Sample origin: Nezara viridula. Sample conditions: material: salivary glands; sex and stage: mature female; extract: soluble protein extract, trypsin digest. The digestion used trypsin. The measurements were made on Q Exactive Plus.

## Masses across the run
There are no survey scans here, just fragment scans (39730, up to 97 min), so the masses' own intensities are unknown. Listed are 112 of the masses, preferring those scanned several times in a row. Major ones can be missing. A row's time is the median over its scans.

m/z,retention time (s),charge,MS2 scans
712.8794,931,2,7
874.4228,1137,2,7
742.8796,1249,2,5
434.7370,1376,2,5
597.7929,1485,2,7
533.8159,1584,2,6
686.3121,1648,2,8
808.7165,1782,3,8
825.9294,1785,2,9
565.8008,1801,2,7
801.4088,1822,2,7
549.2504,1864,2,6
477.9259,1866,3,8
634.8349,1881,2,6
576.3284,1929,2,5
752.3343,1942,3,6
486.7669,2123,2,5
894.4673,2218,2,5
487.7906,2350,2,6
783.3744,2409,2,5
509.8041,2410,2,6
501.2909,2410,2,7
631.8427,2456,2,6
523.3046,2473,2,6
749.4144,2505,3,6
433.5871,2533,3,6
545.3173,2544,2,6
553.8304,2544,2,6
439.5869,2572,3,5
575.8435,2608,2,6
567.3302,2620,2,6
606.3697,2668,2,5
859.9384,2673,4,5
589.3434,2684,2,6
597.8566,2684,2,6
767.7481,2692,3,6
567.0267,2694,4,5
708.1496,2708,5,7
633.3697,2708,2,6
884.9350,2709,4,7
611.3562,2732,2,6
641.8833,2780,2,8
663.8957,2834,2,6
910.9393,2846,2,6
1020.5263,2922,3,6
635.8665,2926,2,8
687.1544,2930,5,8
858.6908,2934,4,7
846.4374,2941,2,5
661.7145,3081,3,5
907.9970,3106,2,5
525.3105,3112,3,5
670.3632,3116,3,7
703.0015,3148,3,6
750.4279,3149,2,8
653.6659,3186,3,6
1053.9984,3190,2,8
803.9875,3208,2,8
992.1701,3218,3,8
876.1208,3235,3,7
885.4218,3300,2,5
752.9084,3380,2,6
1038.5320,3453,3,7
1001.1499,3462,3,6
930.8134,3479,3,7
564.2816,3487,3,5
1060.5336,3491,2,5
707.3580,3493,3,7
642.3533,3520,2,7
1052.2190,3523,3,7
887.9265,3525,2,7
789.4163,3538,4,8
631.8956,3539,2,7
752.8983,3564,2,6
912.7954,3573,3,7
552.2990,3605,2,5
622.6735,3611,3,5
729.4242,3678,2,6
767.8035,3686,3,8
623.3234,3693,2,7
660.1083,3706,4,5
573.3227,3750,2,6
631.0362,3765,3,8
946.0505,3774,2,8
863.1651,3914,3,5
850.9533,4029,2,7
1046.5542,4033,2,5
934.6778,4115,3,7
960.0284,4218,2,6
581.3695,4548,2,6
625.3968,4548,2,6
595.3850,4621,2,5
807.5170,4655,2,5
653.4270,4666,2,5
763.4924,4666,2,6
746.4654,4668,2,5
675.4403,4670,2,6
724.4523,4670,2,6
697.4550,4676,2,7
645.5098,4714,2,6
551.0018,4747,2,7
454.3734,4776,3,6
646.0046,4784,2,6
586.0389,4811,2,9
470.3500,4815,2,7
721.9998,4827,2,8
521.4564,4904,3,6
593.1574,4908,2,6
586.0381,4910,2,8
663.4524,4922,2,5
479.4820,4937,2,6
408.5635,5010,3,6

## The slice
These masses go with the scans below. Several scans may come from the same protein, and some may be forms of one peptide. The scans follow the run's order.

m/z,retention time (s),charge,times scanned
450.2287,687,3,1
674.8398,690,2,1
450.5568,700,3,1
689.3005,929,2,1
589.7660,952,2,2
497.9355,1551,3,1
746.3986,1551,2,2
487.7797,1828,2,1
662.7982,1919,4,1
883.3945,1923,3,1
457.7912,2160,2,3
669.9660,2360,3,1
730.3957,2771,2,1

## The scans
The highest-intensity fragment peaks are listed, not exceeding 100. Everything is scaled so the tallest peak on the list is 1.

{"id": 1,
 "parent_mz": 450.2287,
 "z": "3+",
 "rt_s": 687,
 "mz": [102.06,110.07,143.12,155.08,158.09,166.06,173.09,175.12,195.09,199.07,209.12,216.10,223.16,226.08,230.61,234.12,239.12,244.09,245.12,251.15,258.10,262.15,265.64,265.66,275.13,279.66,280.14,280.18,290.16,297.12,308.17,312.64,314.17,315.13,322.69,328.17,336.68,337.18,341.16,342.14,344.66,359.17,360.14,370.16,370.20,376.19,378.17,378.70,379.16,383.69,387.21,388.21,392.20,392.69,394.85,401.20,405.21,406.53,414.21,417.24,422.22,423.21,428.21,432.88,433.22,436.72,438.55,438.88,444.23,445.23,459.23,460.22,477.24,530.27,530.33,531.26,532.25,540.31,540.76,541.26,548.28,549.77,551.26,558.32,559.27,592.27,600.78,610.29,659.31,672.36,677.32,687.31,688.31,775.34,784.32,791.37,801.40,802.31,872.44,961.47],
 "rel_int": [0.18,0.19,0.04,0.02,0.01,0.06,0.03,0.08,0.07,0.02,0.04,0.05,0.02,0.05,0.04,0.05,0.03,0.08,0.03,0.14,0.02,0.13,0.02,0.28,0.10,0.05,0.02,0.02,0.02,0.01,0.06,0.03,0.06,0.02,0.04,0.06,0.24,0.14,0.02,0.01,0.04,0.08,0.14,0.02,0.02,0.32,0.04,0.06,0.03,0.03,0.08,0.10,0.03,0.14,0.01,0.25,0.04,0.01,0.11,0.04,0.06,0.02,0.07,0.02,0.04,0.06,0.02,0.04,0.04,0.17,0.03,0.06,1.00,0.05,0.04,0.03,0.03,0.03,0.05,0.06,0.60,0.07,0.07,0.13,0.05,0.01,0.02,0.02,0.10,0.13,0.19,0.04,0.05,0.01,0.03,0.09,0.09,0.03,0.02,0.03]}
Putative peptide: IHHGINEATNSR
Match confidence: 99%
Protein: GOLD domain-containing protein (NEZAVI_LOCUS1012, A0A9P0E745)
Fragment assignments:
m/z 477.24: y4
m/z 548.28: y5
m/z 376.19: y3
m/z 401.20: b7++
m/z 336.68: b6++
m/z 110.07: Imm-H
m/z 677.32: y6
m/z 102.06: Imm-E
m/z 445.23: b4
m/z 392.69: b7-NH3++
m/z 251.15: b2
m/z 672.36: b6
m/z 558.32: b5
m/z 262.15: y2
m/z 275.13: HH internal
m/z 659.31: y6-H2O
m/z 388.21: b3
m/z 791.37: y7
m/z 801.40: b7
m/z 244.09: NE internal
m/z 175.12: y1
m/z 359.17: y3-NH3
m/z 195.09: HG internal
m/z 549.77: y10++
m/z 428.21: b8-NH3++
m/z 308.17: HGI internal
m/z 436.72: b8++
m/z 422.22: HGIN internal
m/z 460.22: y4-NH3
m/z 541.26: y10-NH3++
m/z 328.17: b6-NH3++
m/z 216.10: TN internal
m/z 530.27: y5-H2O
m/z 540.76: y10-H2O++
m/z 226.08: NE-H2O internal
m/z 279.66: b5++
m/z 230.61: y4-NH3++
m/z 417.24: a4
m/z 444.23: parent-H2O+++
m/z 245.12: y2-NH3
m/z 392.20: b7-H2O++
m/z 459.23: y4-H2O
m/z 239.12: y4++
m/z 540.31: b5-H2O
m/z 173.09: AT internal
m/z 961.47: y9
m/z 265.64: y5-H2O++
m/z 155.08: AT-H2O internal
m/z 370.20: b3-H2O
m/z 223.16: a2
m/z 315.13: NEA internal
m/z 872.44: b8
m/z 297.12: NEA-H2O internal
m/z 158.09: y1-NH3

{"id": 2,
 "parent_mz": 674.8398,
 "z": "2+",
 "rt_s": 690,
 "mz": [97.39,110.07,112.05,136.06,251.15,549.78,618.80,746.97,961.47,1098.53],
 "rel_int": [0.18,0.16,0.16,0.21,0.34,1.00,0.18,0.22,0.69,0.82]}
The same neutral mass as scan 1, at another charge and at about the same time. Shared peaks include scan 1's b2, y9 and y10++.
Putative peptide: IHHGINEATNSR
Match confidence: 60%
Protein: GOLD domain-containing protein (NEZAVI_LOCUS1012, A0A9P0E745), if the peptide is right
Fragment assignments:
m/z 549.78: y10++
m/z 1098.53: y10
m/z 961.47: y9
m/z 251.15: b2
m/z 110.07: Imm-H

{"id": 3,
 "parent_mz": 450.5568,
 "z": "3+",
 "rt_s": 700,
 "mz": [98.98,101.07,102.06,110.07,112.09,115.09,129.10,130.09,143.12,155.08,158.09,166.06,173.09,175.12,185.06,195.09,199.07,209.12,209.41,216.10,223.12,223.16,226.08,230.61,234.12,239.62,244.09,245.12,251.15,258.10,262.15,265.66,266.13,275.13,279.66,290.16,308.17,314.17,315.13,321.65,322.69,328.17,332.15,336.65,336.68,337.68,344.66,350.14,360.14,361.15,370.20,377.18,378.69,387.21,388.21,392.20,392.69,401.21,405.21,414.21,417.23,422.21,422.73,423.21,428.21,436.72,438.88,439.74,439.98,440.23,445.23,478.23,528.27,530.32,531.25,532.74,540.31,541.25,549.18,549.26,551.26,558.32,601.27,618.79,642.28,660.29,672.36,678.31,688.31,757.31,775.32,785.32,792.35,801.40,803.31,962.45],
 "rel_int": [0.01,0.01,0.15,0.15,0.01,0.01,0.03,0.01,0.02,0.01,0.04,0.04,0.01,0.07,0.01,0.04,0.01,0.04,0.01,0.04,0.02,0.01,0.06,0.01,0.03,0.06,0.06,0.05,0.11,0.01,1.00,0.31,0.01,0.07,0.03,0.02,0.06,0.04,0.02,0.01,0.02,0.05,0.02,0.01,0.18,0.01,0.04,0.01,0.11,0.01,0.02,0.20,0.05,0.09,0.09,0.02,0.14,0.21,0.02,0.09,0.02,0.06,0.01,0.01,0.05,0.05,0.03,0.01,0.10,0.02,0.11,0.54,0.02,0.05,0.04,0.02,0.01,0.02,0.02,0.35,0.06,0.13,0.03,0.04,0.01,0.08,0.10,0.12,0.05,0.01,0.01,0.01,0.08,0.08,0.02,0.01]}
Compared with scan 1, this peptide measures about 0.98 Da heavier. Recurring here: that scan's b5++, b6, b6++, b7, b7++, b8++, y1 and y2. Shifted by that mass, divided by the ion's charge: that scan's y3 to 377.18, y4 to 478.23, y4++ to 239.62, y5 to 549.26, y6 to 678.31.
Putative peptide: IHHGINEATN(deam)SR
Match confidence: 99%
Protein: GOLD domain-containing protein (NEZAVI_LOCUS1012, A0A9P0E745)
Fragment assignments:
m/z 262.15: y2
m/z 478.23: y4
m/z 549.26: y5
m/z 401.21: b7++
m/z 377.18: y3
m/z 336.68: b6++
m/z 110.07: Imm-H
m/z 102.06: Imm-E
m/z 392.69: b7-NH3++
m/z 558.32: b5
m/z 678.31: y6
m/z 251.15: b2
m/z 445.23: b4
m/z 672.36: b6
m/z 388.21: b3
m/z 801.40: b7
m/z 660.29: y6-H2O
m/z 792.35: y7
m/z 175.12: y1
m/z 275.13: HH internal
m/z 308.17: HGI internal
m/z 244.09: NE internal
m/z 239.62: y4++
m/z 422.21: HGIN internal
m/z 226.08: NE-H2O internal
m/z 328.17: b6-NH3++
m/z 436.72: b8++
m/z 245.12: y2-NH3
m/z 428.21: b8-NH3++
m/z 530.32: a5
m/z 195.09: HG internal
m/z 216.10: NE-CO internal
m/z 531.25: y5-H2O
m/z 158.09: y1-NH3
m/z 618.79: y11++
m/z 279.66: b5++
m/z 392.20: b7-H2O++
m/z 332.15: HHG internal
m/z 315.13: NEA internal
m/z 417.23: a4
m/z 370.20: b3-H2O
m/z 541.25: y10-H2O++
m/z 223.12: b4++
m/z 962.45: y9
m/z 266.13: y5-H2O++
m/z 230.61: y4-H2O++
m/z 775.32: y7-NH3
m/z 223.16: a2
m/z 173.09: AT internal
m/z 540.31: b5-H2O
m/z 112.09: Imm-R-NH3
m/z 155.08: AT-H2O internal

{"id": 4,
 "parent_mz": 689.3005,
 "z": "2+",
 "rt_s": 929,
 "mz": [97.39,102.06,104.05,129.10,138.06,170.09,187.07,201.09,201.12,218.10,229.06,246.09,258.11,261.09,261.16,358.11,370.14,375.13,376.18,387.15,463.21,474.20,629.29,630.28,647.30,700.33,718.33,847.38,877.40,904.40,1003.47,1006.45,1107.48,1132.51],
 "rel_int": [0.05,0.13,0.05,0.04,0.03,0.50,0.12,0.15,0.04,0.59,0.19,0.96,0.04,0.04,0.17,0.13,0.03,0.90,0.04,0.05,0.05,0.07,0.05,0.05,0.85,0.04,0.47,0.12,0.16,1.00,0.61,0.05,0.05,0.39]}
Putative peptide: NMEVGEAPSSDNK
Match confidence: 99%
Protein: GOLD domain-containing protein (NEZAVI_LOCUS1012, A0A9P0E745)
Fragment assignments:
m/z 904.40: y9
m/z 246.09: b2
m/z 375.13: b3
m/z 647.30: y6
m/z 1003.47: y10
m/z 218.10: a2
m/z 718.33: y7
m/z 1132.51: y11
m/z 229.06: b2-NH3
m/z 261.16: y2
m/z 201.09: EA internal
m/z 358.11: b3-NH3
m/z 102.06: Imm-E
m/z 187.07: GE internal
m/z 847.38: y8
m/z 474.20: b4
m/z 629.29: y6-H2O
m/z 387.15: PSSD internal
m/z 104.05: Imm-M
m/z 463.21: y4
m/z 700.33: y7-H2O
m/z 376.18: y3
m/z 258.11: GEA internal
m/z 261.09: ME internal
m/z 129.10: y1-H2O

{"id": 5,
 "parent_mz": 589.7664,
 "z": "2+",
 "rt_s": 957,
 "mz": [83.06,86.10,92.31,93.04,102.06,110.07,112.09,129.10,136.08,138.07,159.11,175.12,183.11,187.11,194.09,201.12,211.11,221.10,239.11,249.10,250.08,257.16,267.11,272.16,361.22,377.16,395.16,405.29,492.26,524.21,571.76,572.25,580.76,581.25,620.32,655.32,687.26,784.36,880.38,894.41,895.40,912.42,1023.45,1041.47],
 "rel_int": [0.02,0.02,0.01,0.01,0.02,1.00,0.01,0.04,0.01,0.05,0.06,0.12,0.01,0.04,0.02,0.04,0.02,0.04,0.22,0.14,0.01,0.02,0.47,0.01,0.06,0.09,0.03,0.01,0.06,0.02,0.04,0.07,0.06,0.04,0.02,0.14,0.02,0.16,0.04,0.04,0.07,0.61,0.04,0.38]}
Putative peptide: HEQEYMSVR
Match confidence: 99%
Protein: GOLD domain-containing protein (NEZAVI_LOCUS1012, A0A9P0E745)
Fragment assignments:
m/z 110.07: Imm-H
m/z 912.42: y7
m/z 267.11: b2
m/z 1041.47: y8
m/z 239.11: a2
m/z 784.36: y6
m/z 655.32: y5
m/z 249.10: b2-H2O
m/z 175.12: y1
m/z 377.16: b3-H2O
m/z 895.40: y7-NH3
m/z 159.11: SV-CO internal
m/z 492.26: y4
m/z 580.76: parent-H2O++
m/z 361.22: y3
m/z 1023.45: y8-H2O
m/z 581.25: parent-NH3++
m/z 894.41: y7-H2O
m/z 187.11: SV internal
m/z 395.16: b3
m/z 524.21: b4
m/z 257.16: y2-NH3
m/z 102.06: Imm-E
m/z 136.08: Imm-Y
m/z 112.09: Imm-R-NH3

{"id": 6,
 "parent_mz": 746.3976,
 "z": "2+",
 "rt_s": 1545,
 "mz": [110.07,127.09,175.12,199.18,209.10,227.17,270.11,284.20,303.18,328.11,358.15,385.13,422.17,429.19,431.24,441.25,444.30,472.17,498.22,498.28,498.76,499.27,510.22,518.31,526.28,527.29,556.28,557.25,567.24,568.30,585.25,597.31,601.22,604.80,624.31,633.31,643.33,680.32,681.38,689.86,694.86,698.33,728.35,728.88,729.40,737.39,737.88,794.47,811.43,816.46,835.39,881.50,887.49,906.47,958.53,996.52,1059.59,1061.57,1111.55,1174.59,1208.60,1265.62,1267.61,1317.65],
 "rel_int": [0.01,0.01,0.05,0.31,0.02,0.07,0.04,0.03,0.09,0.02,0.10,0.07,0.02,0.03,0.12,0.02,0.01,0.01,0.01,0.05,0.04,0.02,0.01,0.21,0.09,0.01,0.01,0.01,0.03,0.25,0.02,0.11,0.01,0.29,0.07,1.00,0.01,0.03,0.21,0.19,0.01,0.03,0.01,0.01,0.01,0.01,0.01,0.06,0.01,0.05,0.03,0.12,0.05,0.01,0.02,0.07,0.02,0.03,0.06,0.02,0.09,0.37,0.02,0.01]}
Putative peptide: IIGPDDSIIHQGAR
Match confidence: 99%
Protein: GOLD domain-containing protein (NEZAVI_LOCUS1012, A0A9P0E745)
Fragment assignments:
m/z 633.31: y12++
m/z 1265.62: y12
m/z 199.18: a2
m/z 604.80: y11++
m/z 568.30: y5
m/z 681.38: y6
m/z 689.86: y13++
m/z 431.24: y4
m/z 881.50: y8
m/z 1208.60: y11
m/z 303.18: y3
m/z 624.31: y12-H2O++
m/z 385.13: GPDD internal
m/z 996.52: y9
m/z 227.17: b2
m/z 794.47: y7
m/z 1111.55: y10
m/z 175.12: y1
m/z 498.76: y9++
m/z 270.11: GPD internal
m/z 680.32: b7-H2O
m/z 1061.57: b10
m/z 284.20: b3
m/z 698.33: b7
m/z 328.11: PDD internal
m/z 441.25: y8++
m/z 110.07: Imm-H
m/z 737.39: parent-H2O++
m/z 811.43: b8
m/z 556.28: y10++
m/z 737.88: parent-NH3++
Probably mixed in: TSQDTAASAVDVGLR, charge 2, m/z 745.88; its peaks: y4 444.30, y8 816.46, y9 887.49, y10 958.53

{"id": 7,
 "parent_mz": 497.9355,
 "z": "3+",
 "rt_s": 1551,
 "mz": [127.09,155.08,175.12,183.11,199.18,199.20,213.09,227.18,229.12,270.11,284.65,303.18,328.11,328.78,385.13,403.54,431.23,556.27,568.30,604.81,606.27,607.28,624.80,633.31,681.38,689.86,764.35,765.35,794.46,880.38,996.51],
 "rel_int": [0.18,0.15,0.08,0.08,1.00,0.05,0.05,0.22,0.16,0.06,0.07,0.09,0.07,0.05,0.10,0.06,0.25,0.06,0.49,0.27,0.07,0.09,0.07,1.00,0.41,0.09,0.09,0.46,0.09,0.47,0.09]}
The same neutral mass as scan 6, in a different charge state and at about the same time. The peaks in common include that scan's y5, y6, y7, y9, y10++, y11++, y12++ and y13++.
Putative peptide: IIGPDDSIIHQGAR
Match confidence: 99%
Protein: GOLD domain-containing protein (NEZAVI_LOCUS1012, A0A9P0E745)
Fragment assignments:
m/z 633.31: y12++
m/z 199.18: a2
m/z 568.30: y5
m/z 681.38: y6
m/z 604.81: y11++
m/z 431.23: y4
m/z 227.18: b2
m/z 127.09: GP-CO internal
m/z 155.08: GP internal
m/z 385.13: GPDD internal
m/z 303.18: y3
m/z 996.51: y9
m/z 689.86: y13++
m/z 794.46: y7
m/z 175.12: y1
m/z 624.80: y12-NH3++
m/z 328.11: PDD internal
m/z 284.65: y5++
m/z 556.27: y10++
m/z 403.54: y11+++
m/z 270.11: GPD internal
m/z 213.09: PD internal

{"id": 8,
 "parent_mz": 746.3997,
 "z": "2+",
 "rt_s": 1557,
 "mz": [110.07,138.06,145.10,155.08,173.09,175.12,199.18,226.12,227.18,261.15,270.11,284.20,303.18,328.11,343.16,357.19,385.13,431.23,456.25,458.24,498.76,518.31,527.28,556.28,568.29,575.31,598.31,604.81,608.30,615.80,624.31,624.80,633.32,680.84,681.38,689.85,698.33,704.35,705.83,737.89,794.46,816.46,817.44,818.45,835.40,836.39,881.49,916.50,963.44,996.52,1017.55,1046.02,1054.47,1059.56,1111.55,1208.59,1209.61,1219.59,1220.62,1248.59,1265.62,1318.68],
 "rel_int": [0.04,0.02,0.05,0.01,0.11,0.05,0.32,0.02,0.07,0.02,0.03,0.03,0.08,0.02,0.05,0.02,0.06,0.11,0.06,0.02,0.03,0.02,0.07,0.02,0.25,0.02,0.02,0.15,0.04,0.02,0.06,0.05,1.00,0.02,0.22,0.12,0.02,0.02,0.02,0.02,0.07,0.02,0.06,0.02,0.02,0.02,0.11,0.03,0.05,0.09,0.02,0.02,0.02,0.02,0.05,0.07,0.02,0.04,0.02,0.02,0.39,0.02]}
Same neutral mass as scan 7, in a different charge state and at about the same time. The peaks in common include scan 7's y5, y6, y7, y9, y10++, y11++, y12++ and y13++.
Putative peptide: IIGPDDSIIHQGAR
Match confidence: 99%
Protein: GOLD domain-containing protein (NEZAVI_LOCUS1012, A0A9P0E745)
Fragment assignments:
m/z 633.32: y12++
m/z 1265.62: y12
m/z 199.18: a2
m/z 568.29: y5
m/z 681.38: y6
m/z 604.81: y11++
m/z 689.85: y13++
m/z 881.49: y8
m/z 431.23: y4
m/z 996.52: y9
m/z 303.18: y3
m/z 227.18: b2
m/z 1208.59: y11
m/z 794.46: y7
m/z 385.13: GPDD internal
m/z 624.31: y12-H2O++
m/z 624.80: y12-NH3++
m/z 1111.55: y10
m/z 175.12: y1
m/z 110.07: Imm-H
m/z 498.76: y9++
m/z 270.11: GPD internal
m/z 284.20: b3
m/z 328.11: PDD internal
m/z 737.89: parent-NH3++
m/z 1248.59: y12-NH3
m/z 698.33: b7
m/z 556.28: y10++
m/z 680.84: y13-H2O++
m/z 155.08: GP internal

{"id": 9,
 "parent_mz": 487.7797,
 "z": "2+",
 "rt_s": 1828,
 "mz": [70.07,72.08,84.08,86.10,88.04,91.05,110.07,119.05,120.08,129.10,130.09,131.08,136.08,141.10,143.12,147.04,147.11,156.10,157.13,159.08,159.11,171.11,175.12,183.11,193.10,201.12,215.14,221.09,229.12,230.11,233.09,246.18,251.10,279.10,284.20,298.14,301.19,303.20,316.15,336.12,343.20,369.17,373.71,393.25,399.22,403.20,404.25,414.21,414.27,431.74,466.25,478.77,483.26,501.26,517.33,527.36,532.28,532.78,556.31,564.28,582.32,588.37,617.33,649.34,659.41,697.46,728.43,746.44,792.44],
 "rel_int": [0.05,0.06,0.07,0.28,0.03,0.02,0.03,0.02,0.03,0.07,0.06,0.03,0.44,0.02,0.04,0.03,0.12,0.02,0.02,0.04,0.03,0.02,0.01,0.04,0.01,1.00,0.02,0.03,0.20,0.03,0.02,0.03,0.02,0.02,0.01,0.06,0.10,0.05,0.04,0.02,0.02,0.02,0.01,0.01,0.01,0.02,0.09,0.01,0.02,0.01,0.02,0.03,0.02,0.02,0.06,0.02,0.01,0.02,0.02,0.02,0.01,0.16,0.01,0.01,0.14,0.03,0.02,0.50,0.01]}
Putative peptide: DLSAALTGVK
Match confidence: 99%
Protein: GOLD domain-containing protein (NEZAVI_LOCUS1012, A0A9P0E745)
Fragment assignments:
m/z 201.12: a2
m/z 746.44: y8
m/z 86.10: Imm-L/I
m/z 229.12: b2
m/z 588.37: y6
m/z 659.41: y7
m/z 147.11: y1
m/z 404.25: y4
m/z 129.10: y1-H2O
m/z 84.08: Imm-K-NH3
m/z 72.08: Imm-V
m/z 298.14: b3-H2O
m/z 517.33: y5
m/z 130.09: y1-NH3
m/z 303.20: y3
m/z 316.15: b3
m/z 159.08: SA internal
m/z 131.08: SA-CO internal
m/z 88.04: a1
m/z 246.18: y2
m/z 478.77: parent-H2O++
m/z 230.11: SAA internal
m/z 369.17: b4-H2O
m/z 728.43: y8-H2O
m/z 343.20: LSAA internal
m/z 215.14: LT internal
Probably mixed in: YDGIILPGK, charge 2, m/z 488.28; its peaks: b2 279.10, y3 301.19, b3 336.12, y4 414.27, y5 527.36, y7 697.46

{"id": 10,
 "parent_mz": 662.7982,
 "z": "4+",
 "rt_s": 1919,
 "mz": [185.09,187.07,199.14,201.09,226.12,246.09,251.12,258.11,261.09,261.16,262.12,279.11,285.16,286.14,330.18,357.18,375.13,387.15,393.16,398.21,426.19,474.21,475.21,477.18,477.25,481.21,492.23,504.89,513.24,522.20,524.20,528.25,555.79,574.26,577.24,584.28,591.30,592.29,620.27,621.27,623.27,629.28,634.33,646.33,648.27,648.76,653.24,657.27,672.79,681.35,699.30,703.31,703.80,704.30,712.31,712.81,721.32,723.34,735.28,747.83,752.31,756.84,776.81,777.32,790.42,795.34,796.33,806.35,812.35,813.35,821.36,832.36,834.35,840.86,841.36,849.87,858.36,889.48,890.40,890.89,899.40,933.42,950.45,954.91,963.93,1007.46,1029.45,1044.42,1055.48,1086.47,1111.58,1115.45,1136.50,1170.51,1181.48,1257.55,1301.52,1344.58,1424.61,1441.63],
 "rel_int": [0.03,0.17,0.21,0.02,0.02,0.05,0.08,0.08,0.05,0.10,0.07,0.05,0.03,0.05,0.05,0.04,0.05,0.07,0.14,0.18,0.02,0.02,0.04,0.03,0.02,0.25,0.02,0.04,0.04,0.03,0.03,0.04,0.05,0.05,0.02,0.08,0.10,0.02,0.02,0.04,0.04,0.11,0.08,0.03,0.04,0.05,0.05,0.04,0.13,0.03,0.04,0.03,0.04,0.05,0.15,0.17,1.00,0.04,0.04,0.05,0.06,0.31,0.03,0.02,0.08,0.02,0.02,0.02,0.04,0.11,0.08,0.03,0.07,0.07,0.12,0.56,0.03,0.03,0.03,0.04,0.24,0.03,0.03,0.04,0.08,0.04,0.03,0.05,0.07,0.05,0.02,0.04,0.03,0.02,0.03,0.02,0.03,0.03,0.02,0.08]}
Putative peptide: VVMFNMEVGEAPSSDNKNDADHNK
Match confidence: 99%
Protein: GOLD domain-containing protein (NEZAVI_LOCUS1012, A0A9P0E745)
Fragment assignments:
m/z 721.32: y13++
m/z 849.87: y16++
m/z 756.84: y14++
m/z 481.21: y13+++
m/z 899.40: y17++
m/z 199.14: b2
m/z 398.21: y3
m/z 712.81: y13-NH3++
m/z 187.07: GE internal
m/z 712.31: y13-H2O++
m/z 393.16: MFN internal
m/z 672.79: y12++
m/z 841.36: y16-NH3++
m/z 813.35: y7
m/z 629.28: y11++
m/z 591.30: b5
m/z 261.16: y2
m/z 251.12: MF-CO internal
m/z 821.36: y15++
m/z 1441.63: y13
m/z 584.28: y5
m/z 963.93: y18++
m/z 258.11: GEA internal
m/z 387.15: PSSD internal
m/z 1055.48: y9
m/z 262.12: FN internal
m/z 834.35: b7-NH3
m/z 840.86: y16-H2O++
m/z 246.09: NM internal
m/z 1086.47: y20++
m/z 286.14: EVG internal
m/z 279.11: MF internal
m/z 261.09: ME internal
m/z 747.83: y14-H2O++
m/z 574.26: b5-NH3
m/z 375.13: NME internal
m/z 330.18: b3
m/z 699.30: y6
m/z 890.89: y17-NH3++
m/z 504.89: y14+++
m/z 528.25: y9++
m/z 954.91: y18-H2O++
m/z 1007.46: b9
m/z 513.24: y4
m/z 357.18: VGEA internal
m/z 812.35: y15-H2O++
m/z 950.45: b8
m/z 522.20: FNME internal
m/z 1344.58: y12
m/z 1029.45: y19++
m/z 524.20: MFNM internal
m/z 890.40: y17-H2O++
m/z 1136.50: b10
m/z 185.09: PS internal
m/z 933.42: b8-NH3
m/z 1170.51: y10
m/z 492.23: VMFN internal
m/z 796.33: y7-NH3
m/z 477.25: b4
m/z 1424.61: y13-NH3
m/z 474.21: NMEV internal
m/z 795.34: y7-H2O
m/z 1257.55: y11
m/z 201.09: EA internal
m/z 620.27: y11-H2O++
m/z 577.24: y10-NH3++

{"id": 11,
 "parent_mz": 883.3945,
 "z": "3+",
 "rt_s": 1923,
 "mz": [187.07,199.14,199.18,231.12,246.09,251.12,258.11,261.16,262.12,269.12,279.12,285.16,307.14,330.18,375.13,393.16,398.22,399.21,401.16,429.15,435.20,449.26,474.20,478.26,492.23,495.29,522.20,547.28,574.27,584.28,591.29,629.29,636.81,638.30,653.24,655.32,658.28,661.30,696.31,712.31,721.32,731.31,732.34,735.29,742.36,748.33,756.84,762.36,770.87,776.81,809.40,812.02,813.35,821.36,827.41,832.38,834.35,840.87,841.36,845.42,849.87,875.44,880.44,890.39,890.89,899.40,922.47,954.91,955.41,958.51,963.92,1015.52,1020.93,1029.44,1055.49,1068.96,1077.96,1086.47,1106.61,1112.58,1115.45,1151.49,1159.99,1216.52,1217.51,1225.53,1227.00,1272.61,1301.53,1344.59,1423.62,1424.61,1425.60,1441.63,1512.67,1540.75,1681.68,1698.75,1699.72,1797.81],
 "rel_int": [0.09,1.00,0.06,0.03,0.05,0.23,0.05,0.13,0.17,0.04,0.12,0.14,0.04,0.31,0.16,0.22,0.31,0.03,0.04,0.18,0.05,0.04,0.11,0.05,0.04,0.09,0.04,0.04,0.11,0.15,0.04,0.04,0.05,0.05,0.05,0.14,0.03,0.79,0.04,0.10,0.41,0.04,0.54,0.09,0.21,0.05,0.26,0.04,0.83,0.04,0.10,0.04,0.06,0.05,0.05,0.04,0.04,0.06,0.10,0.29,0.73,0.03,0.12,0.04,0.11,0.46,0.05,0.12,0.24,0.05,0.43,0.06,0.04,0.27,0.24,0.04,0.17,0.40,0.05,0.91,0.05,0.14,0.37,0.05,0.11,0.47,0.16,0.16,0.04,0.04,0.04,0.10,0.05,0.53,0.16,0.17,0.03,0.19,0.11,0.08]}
The same neutral mass as scan 10, in a different charge state and at about the same time. The peaks in common include scan 10's y13++, y14++, y15++, y16++, y17++, y18++, y19++ and y20++.
Putative peptide: VVMFNMEVGEAPSSDNKNDADHNK
Match confidence: 99%
Protein: GOLD domain-containing protein (NEZAVI_LOCUS1012, A0A9P0E745)
Fragment assignments:
m/z 199.14: b2
m/z 849.87: y16++
m/z 1441.63: y13
m/z 1225.53: y22++
m/z 899.40: y17++
m/z 963.92: y18++
m/z 721.32: y13++
m/z 1086.47: y20++
m/z 1159.99: y21++
m/z 398.22: y3
m/z 330.18: b3
m/z 1029.44: y19++
m/z 756.84: y14++
m/z 955.41: y18-NH3++
m/z 1055.49: y9
m/z 251.12: MF-CO internal
m/z 393.16: MFN internal
m/z 1077.96: y20-NH3++
m/z 262.12: FN internal
m/z 375.13: NME internal
m/z 1512.67: y14
m/z 584.28: y5
m/z 1151.49: y21-NH3++
m/z 261.16: y2
m/z 279.12: MF internal
m/z 954.91: y18-H2O++
m/z 574.27: b5-NH3
m/z 890.89: y17-NH3++
m/z 474.20: NMEV internal
m/z 712.31: y13-H2O++
m/z 1424.61: y13-NH3
m/z 841.36: y16-NH3++
m/z 187.07: GE internal
m/z 1797.81: y17
m/z 813.35: y7
m/z 840.87: y16-H2O++
m/z 246.09: NM internal
m/z 1216.52: y22-H2O++
m/z 258.11: GEA internal
m/z 821.36: y15++
m/z 492.23: VMFN internal
m/z 834.35: b7-NH3
m/z 1020.93: y19-NH3++
m/z 1344.59: y12
m/z 522.20: FNME internal
m/z 890.39: y17-H2O++
m/z 1423.62: y13-H2O
m/z 591.29: b5
m/z 629.29: PSSDNK internal
m/z 231.12: VM internal

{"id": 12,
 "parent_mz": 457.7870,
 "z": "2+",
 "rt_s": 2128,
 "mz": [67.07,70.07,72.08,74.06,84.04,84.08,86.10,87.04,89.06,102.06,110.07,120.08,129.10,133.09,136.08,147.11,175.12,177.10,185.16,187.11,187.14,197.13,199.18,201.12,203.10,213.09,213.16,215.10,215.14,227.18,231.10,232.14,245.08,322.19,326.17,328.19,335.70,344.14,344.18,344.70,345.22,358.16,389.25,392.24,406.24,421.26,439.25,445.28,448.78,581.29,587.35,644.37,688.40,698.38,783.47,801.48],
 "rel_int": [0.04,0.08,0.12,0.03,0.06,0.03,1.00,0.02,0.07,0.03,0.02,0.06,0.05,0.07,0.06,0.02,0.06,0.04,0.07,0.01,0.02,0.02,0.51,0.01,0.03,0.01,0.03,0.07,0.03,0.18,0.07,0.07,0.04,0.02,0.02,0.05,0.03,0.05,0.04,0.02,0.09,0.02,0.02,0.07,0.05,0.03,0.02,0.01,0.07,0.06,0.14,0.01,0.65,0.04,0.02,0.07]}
Putative peptide: LLTEILGR
Match confidence: 99%
Protein: Cleavage and polyadenylation specificity factor subunit 5 (NEZAVI_LOCUS6419, A0A9P0MIQ6)
Fragment assignments:
m/z 86.10: Imm-L/I
m/z 688.40: y6
m/z 199.18: a2
m/z 227.18: b2
m/z 587.35: y5
m/z 345.22: y3
m/z 801.48: y7
m/z 392.24: y7-H2O++
m/z 231.10: TE internal
m/z 232.14: y2
m/z 448.78: parent-H2O++
m/z 175.12: y1
m/z 84.04: Imm-E-H2O
m/z 344.18: LTE internal
m/z 102.06: Imm-E
m/z 203.10: TE-CO internal
m/z 215.14: LT internal
m/z 335.70: y6-H2O++
m/z 74.06: Imm-T
m/z 439.25: b4-H2O
m/z 197.13: LT-H2O internal
m/z 783.47: y7-H2O
m/z 344.70: y6++
m/z 326.17: LTE-H2O internal
m/z 187.14: LT-CO internal
m/z 213.09: TE-H2O internal

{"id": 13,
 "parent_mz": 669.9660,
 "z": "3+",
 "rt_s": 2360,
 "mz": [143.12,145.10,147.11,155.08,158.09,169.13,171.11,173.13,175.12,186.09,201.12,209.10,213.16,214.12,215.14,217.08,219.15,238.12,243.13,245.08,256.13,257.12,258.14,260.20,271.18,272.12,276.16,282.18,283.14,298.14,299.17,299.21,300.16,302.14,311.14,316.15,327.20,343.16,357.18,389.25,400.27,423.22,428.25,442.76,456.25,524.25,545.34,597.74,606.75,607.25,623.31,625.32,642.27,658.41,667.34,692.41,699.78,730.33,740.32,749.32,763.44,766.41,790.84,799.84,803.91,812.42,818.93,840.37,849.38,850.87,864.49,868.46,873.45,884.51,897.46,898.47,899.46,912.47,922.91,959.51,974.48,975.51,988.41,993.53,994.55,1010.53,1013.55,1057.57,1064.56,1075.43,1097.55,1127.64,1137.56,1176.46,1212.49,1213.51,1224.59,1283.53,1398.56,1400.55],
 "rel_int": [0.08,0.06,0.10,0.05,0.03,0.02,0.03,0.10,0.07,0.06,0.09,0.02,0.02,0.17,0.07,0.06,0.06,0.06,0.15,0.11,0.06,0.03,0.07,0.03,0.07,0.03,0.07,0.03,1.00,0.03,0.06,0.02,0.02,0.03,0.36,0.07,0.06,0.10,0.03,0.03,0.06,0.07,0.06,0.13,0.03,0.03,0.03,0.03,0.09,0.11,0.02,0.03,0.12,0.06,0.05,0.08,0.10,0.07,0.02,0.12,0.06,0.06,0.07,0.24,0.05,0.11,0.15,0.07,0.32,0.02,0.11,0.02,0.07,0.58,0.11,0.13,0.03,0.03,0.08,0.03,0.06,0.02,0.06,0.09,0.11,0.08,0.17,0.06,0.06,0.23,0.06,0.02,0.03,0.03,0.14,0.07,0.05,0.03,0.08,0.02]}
Putative peptide: YFVTVDAHSEEC(cam)FFEK
Match confidence: 99%
Protein: GOLD domain-containing protein (NEZAVI_LOCUS1012, A0A9P0E745)
Fragment assignments:
m/z 283.14: a2
m/z 311.14: b2
m/z 849.38: y14++
m/z 799.84: y13++
m/z 1075.43: y8
m/z 1212.49: y9
m/z 642.27: y10++
m/z 749.32: y12++
m/z 607.25: y9++ iso1
m/z 147.11: y1
m/z 173.13: VT-CO internal
m/z 699.78: y11++
m/z 606.75: y9++
m/z 201.12: VT internal
m/z 1398.56: y11
m/z 922.91: y15++
m/z 316.15: TVD internal
m/z 276.16: y2
m/z 258.14: y2-H2O
m/z 730.33: y5
m/z 840.37: y14-H2O++
m/z 790.84: y13-H2O++
m/z 423.22: y3
m/z 988.41: y7
m/z 217.08: SE internal
m/z 298.14: TVD-H2O internal
m/z 597.74: y9-H2O++
m/z 1283.53: y10
m/z 740.32: y12-H2O++
m/z 209.10: AH internal

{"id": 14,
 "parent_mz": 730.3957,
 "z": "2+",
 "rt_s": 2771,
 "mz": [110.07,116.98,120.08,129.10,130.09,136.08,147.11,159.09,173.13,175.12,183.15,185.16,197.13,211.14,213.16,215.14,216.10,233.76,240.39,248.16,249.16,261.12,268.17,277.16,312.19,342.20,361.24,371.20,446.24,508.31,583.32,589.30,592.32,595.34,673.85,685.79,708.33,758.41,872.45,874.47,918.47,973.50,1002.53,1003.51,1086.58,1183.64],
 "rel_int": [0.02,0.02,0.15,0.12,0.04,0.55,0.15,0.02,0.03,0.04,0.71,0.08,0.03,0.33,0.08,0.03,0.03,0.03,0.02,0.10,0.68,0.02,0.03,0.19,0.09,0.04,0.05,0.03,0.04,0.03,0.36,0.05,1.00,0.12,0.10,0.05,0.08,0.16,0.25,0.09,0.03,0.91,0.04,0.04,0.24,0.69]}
Putative peptide: LYPLTNYSFLTK
Match confidence: 99%
Protein: Cleavage and polyadenylation specificity factor subunit 5 (NEZAVI_LOCUS6419, A0A9P0MIQ6)
Fragment assignments:
m/z 592.32: y10++
m/z 973.50: y8
m/z 183.15: PL-CO internal
m/z 1183.64: y10
m/z 249.16: a2
m/z 136.08: Imm-Y
m/z 583.32: y10-H2O++
m/z 211.14: PL internal
m/z 872.45: y7
m/z 1086.58: y9
m/z 277.16: b2
m/z 758.41: y6
m/z 147.11: y1
m/z 120.08: Imm-F
m/z 595.34: y5
m/z 129.10: y1-H2O
m/z 673.85: y11++
m/z 248.16: y2
m/z 312.19: PLT internal
m/z 589.30: PLTNY internal
m/z 361.24: y3
m/z 130.09: y1-NH3
m/z 215.14: LT internal
m/z 216.10: TN internal
m/z 508.31: y4
m/z 197.13: LT-H2O internal
m/z 371.20: y6-NH3++
m/z 261.12: YP internal

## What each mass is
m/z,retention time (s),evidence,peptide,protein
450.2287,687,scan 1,IHHGINEATNSR,GOLD domain-containing protein (A0A9P0E745)
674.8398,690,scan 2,IHHGINEATNSR (uncertain),"GOLD domain-containing protein (A0A9P0E745), if the peptide is right"
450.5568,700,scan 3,IHHGINEATN(deam)SR,GOLD domain-containing protein (A0A9P0E745)
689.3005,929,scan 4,NMEVGEAPSSDNK,GOLD domain-containing protein (A0A9P0E745)
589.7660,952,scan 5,HEQEYMSVR,GOLD domain-containing protein (A0A9P0E745)
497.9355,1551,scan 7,IIGPDDSIIHQGAR,GOLD domain-containing protein (A0A9P0E745)
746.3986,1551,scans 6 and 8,IIGPDDSIIHQGAR,GOLD domain-containing protein (A0A9P0E745)
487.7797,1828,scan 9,DLSAALTGVK,GOLD domain-containing protein (A0A9P0E745)
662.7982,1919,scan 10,VVMFNMEVGEAPSSDNKNDADHNK,GOLD domain-containing protein (A0A9P0E745)
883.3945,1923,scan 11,VVMFNMEVGEAPSSDNKNDADHNK,GOLD domain-containing protein (A0A9P0E745)
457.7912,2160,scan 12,LLTEILGR,Cleavage and polyadenylation specificity factor subunit 5 (A0A9P0MIQ6)
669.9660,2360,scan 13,YFVTVDAHSEEC(cam)FFEK,GOLD domain-containing protein (A0A9P0E745)
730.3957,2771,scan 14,LYPLTNYSFLTK,Cleavage and polyadenylation specificity factor subunit 5 (A0A9P0MIQ6)

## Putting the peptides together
- Scans 1, 3, 4, 5, 6, 7, 8, 9, 10, 11 and 13: 7 peptides of GOLD domain-containing protein (NEZAVI_LOCUS1012, A0A9P0E745). These scans cover residues 20-35, 60-73, 104-127, 134-152 and 155-166 of its 199 residues. Scan 2 may belong here too.
- Scans 12 and 14: 2 peptides of Cleavage and polyadenylation specificity factor subunit 5 (NEZAVI_LOCUS6419, A0A9P0MIQ6). These scans cover residues 54-65 and 139-146 of its 245 residues.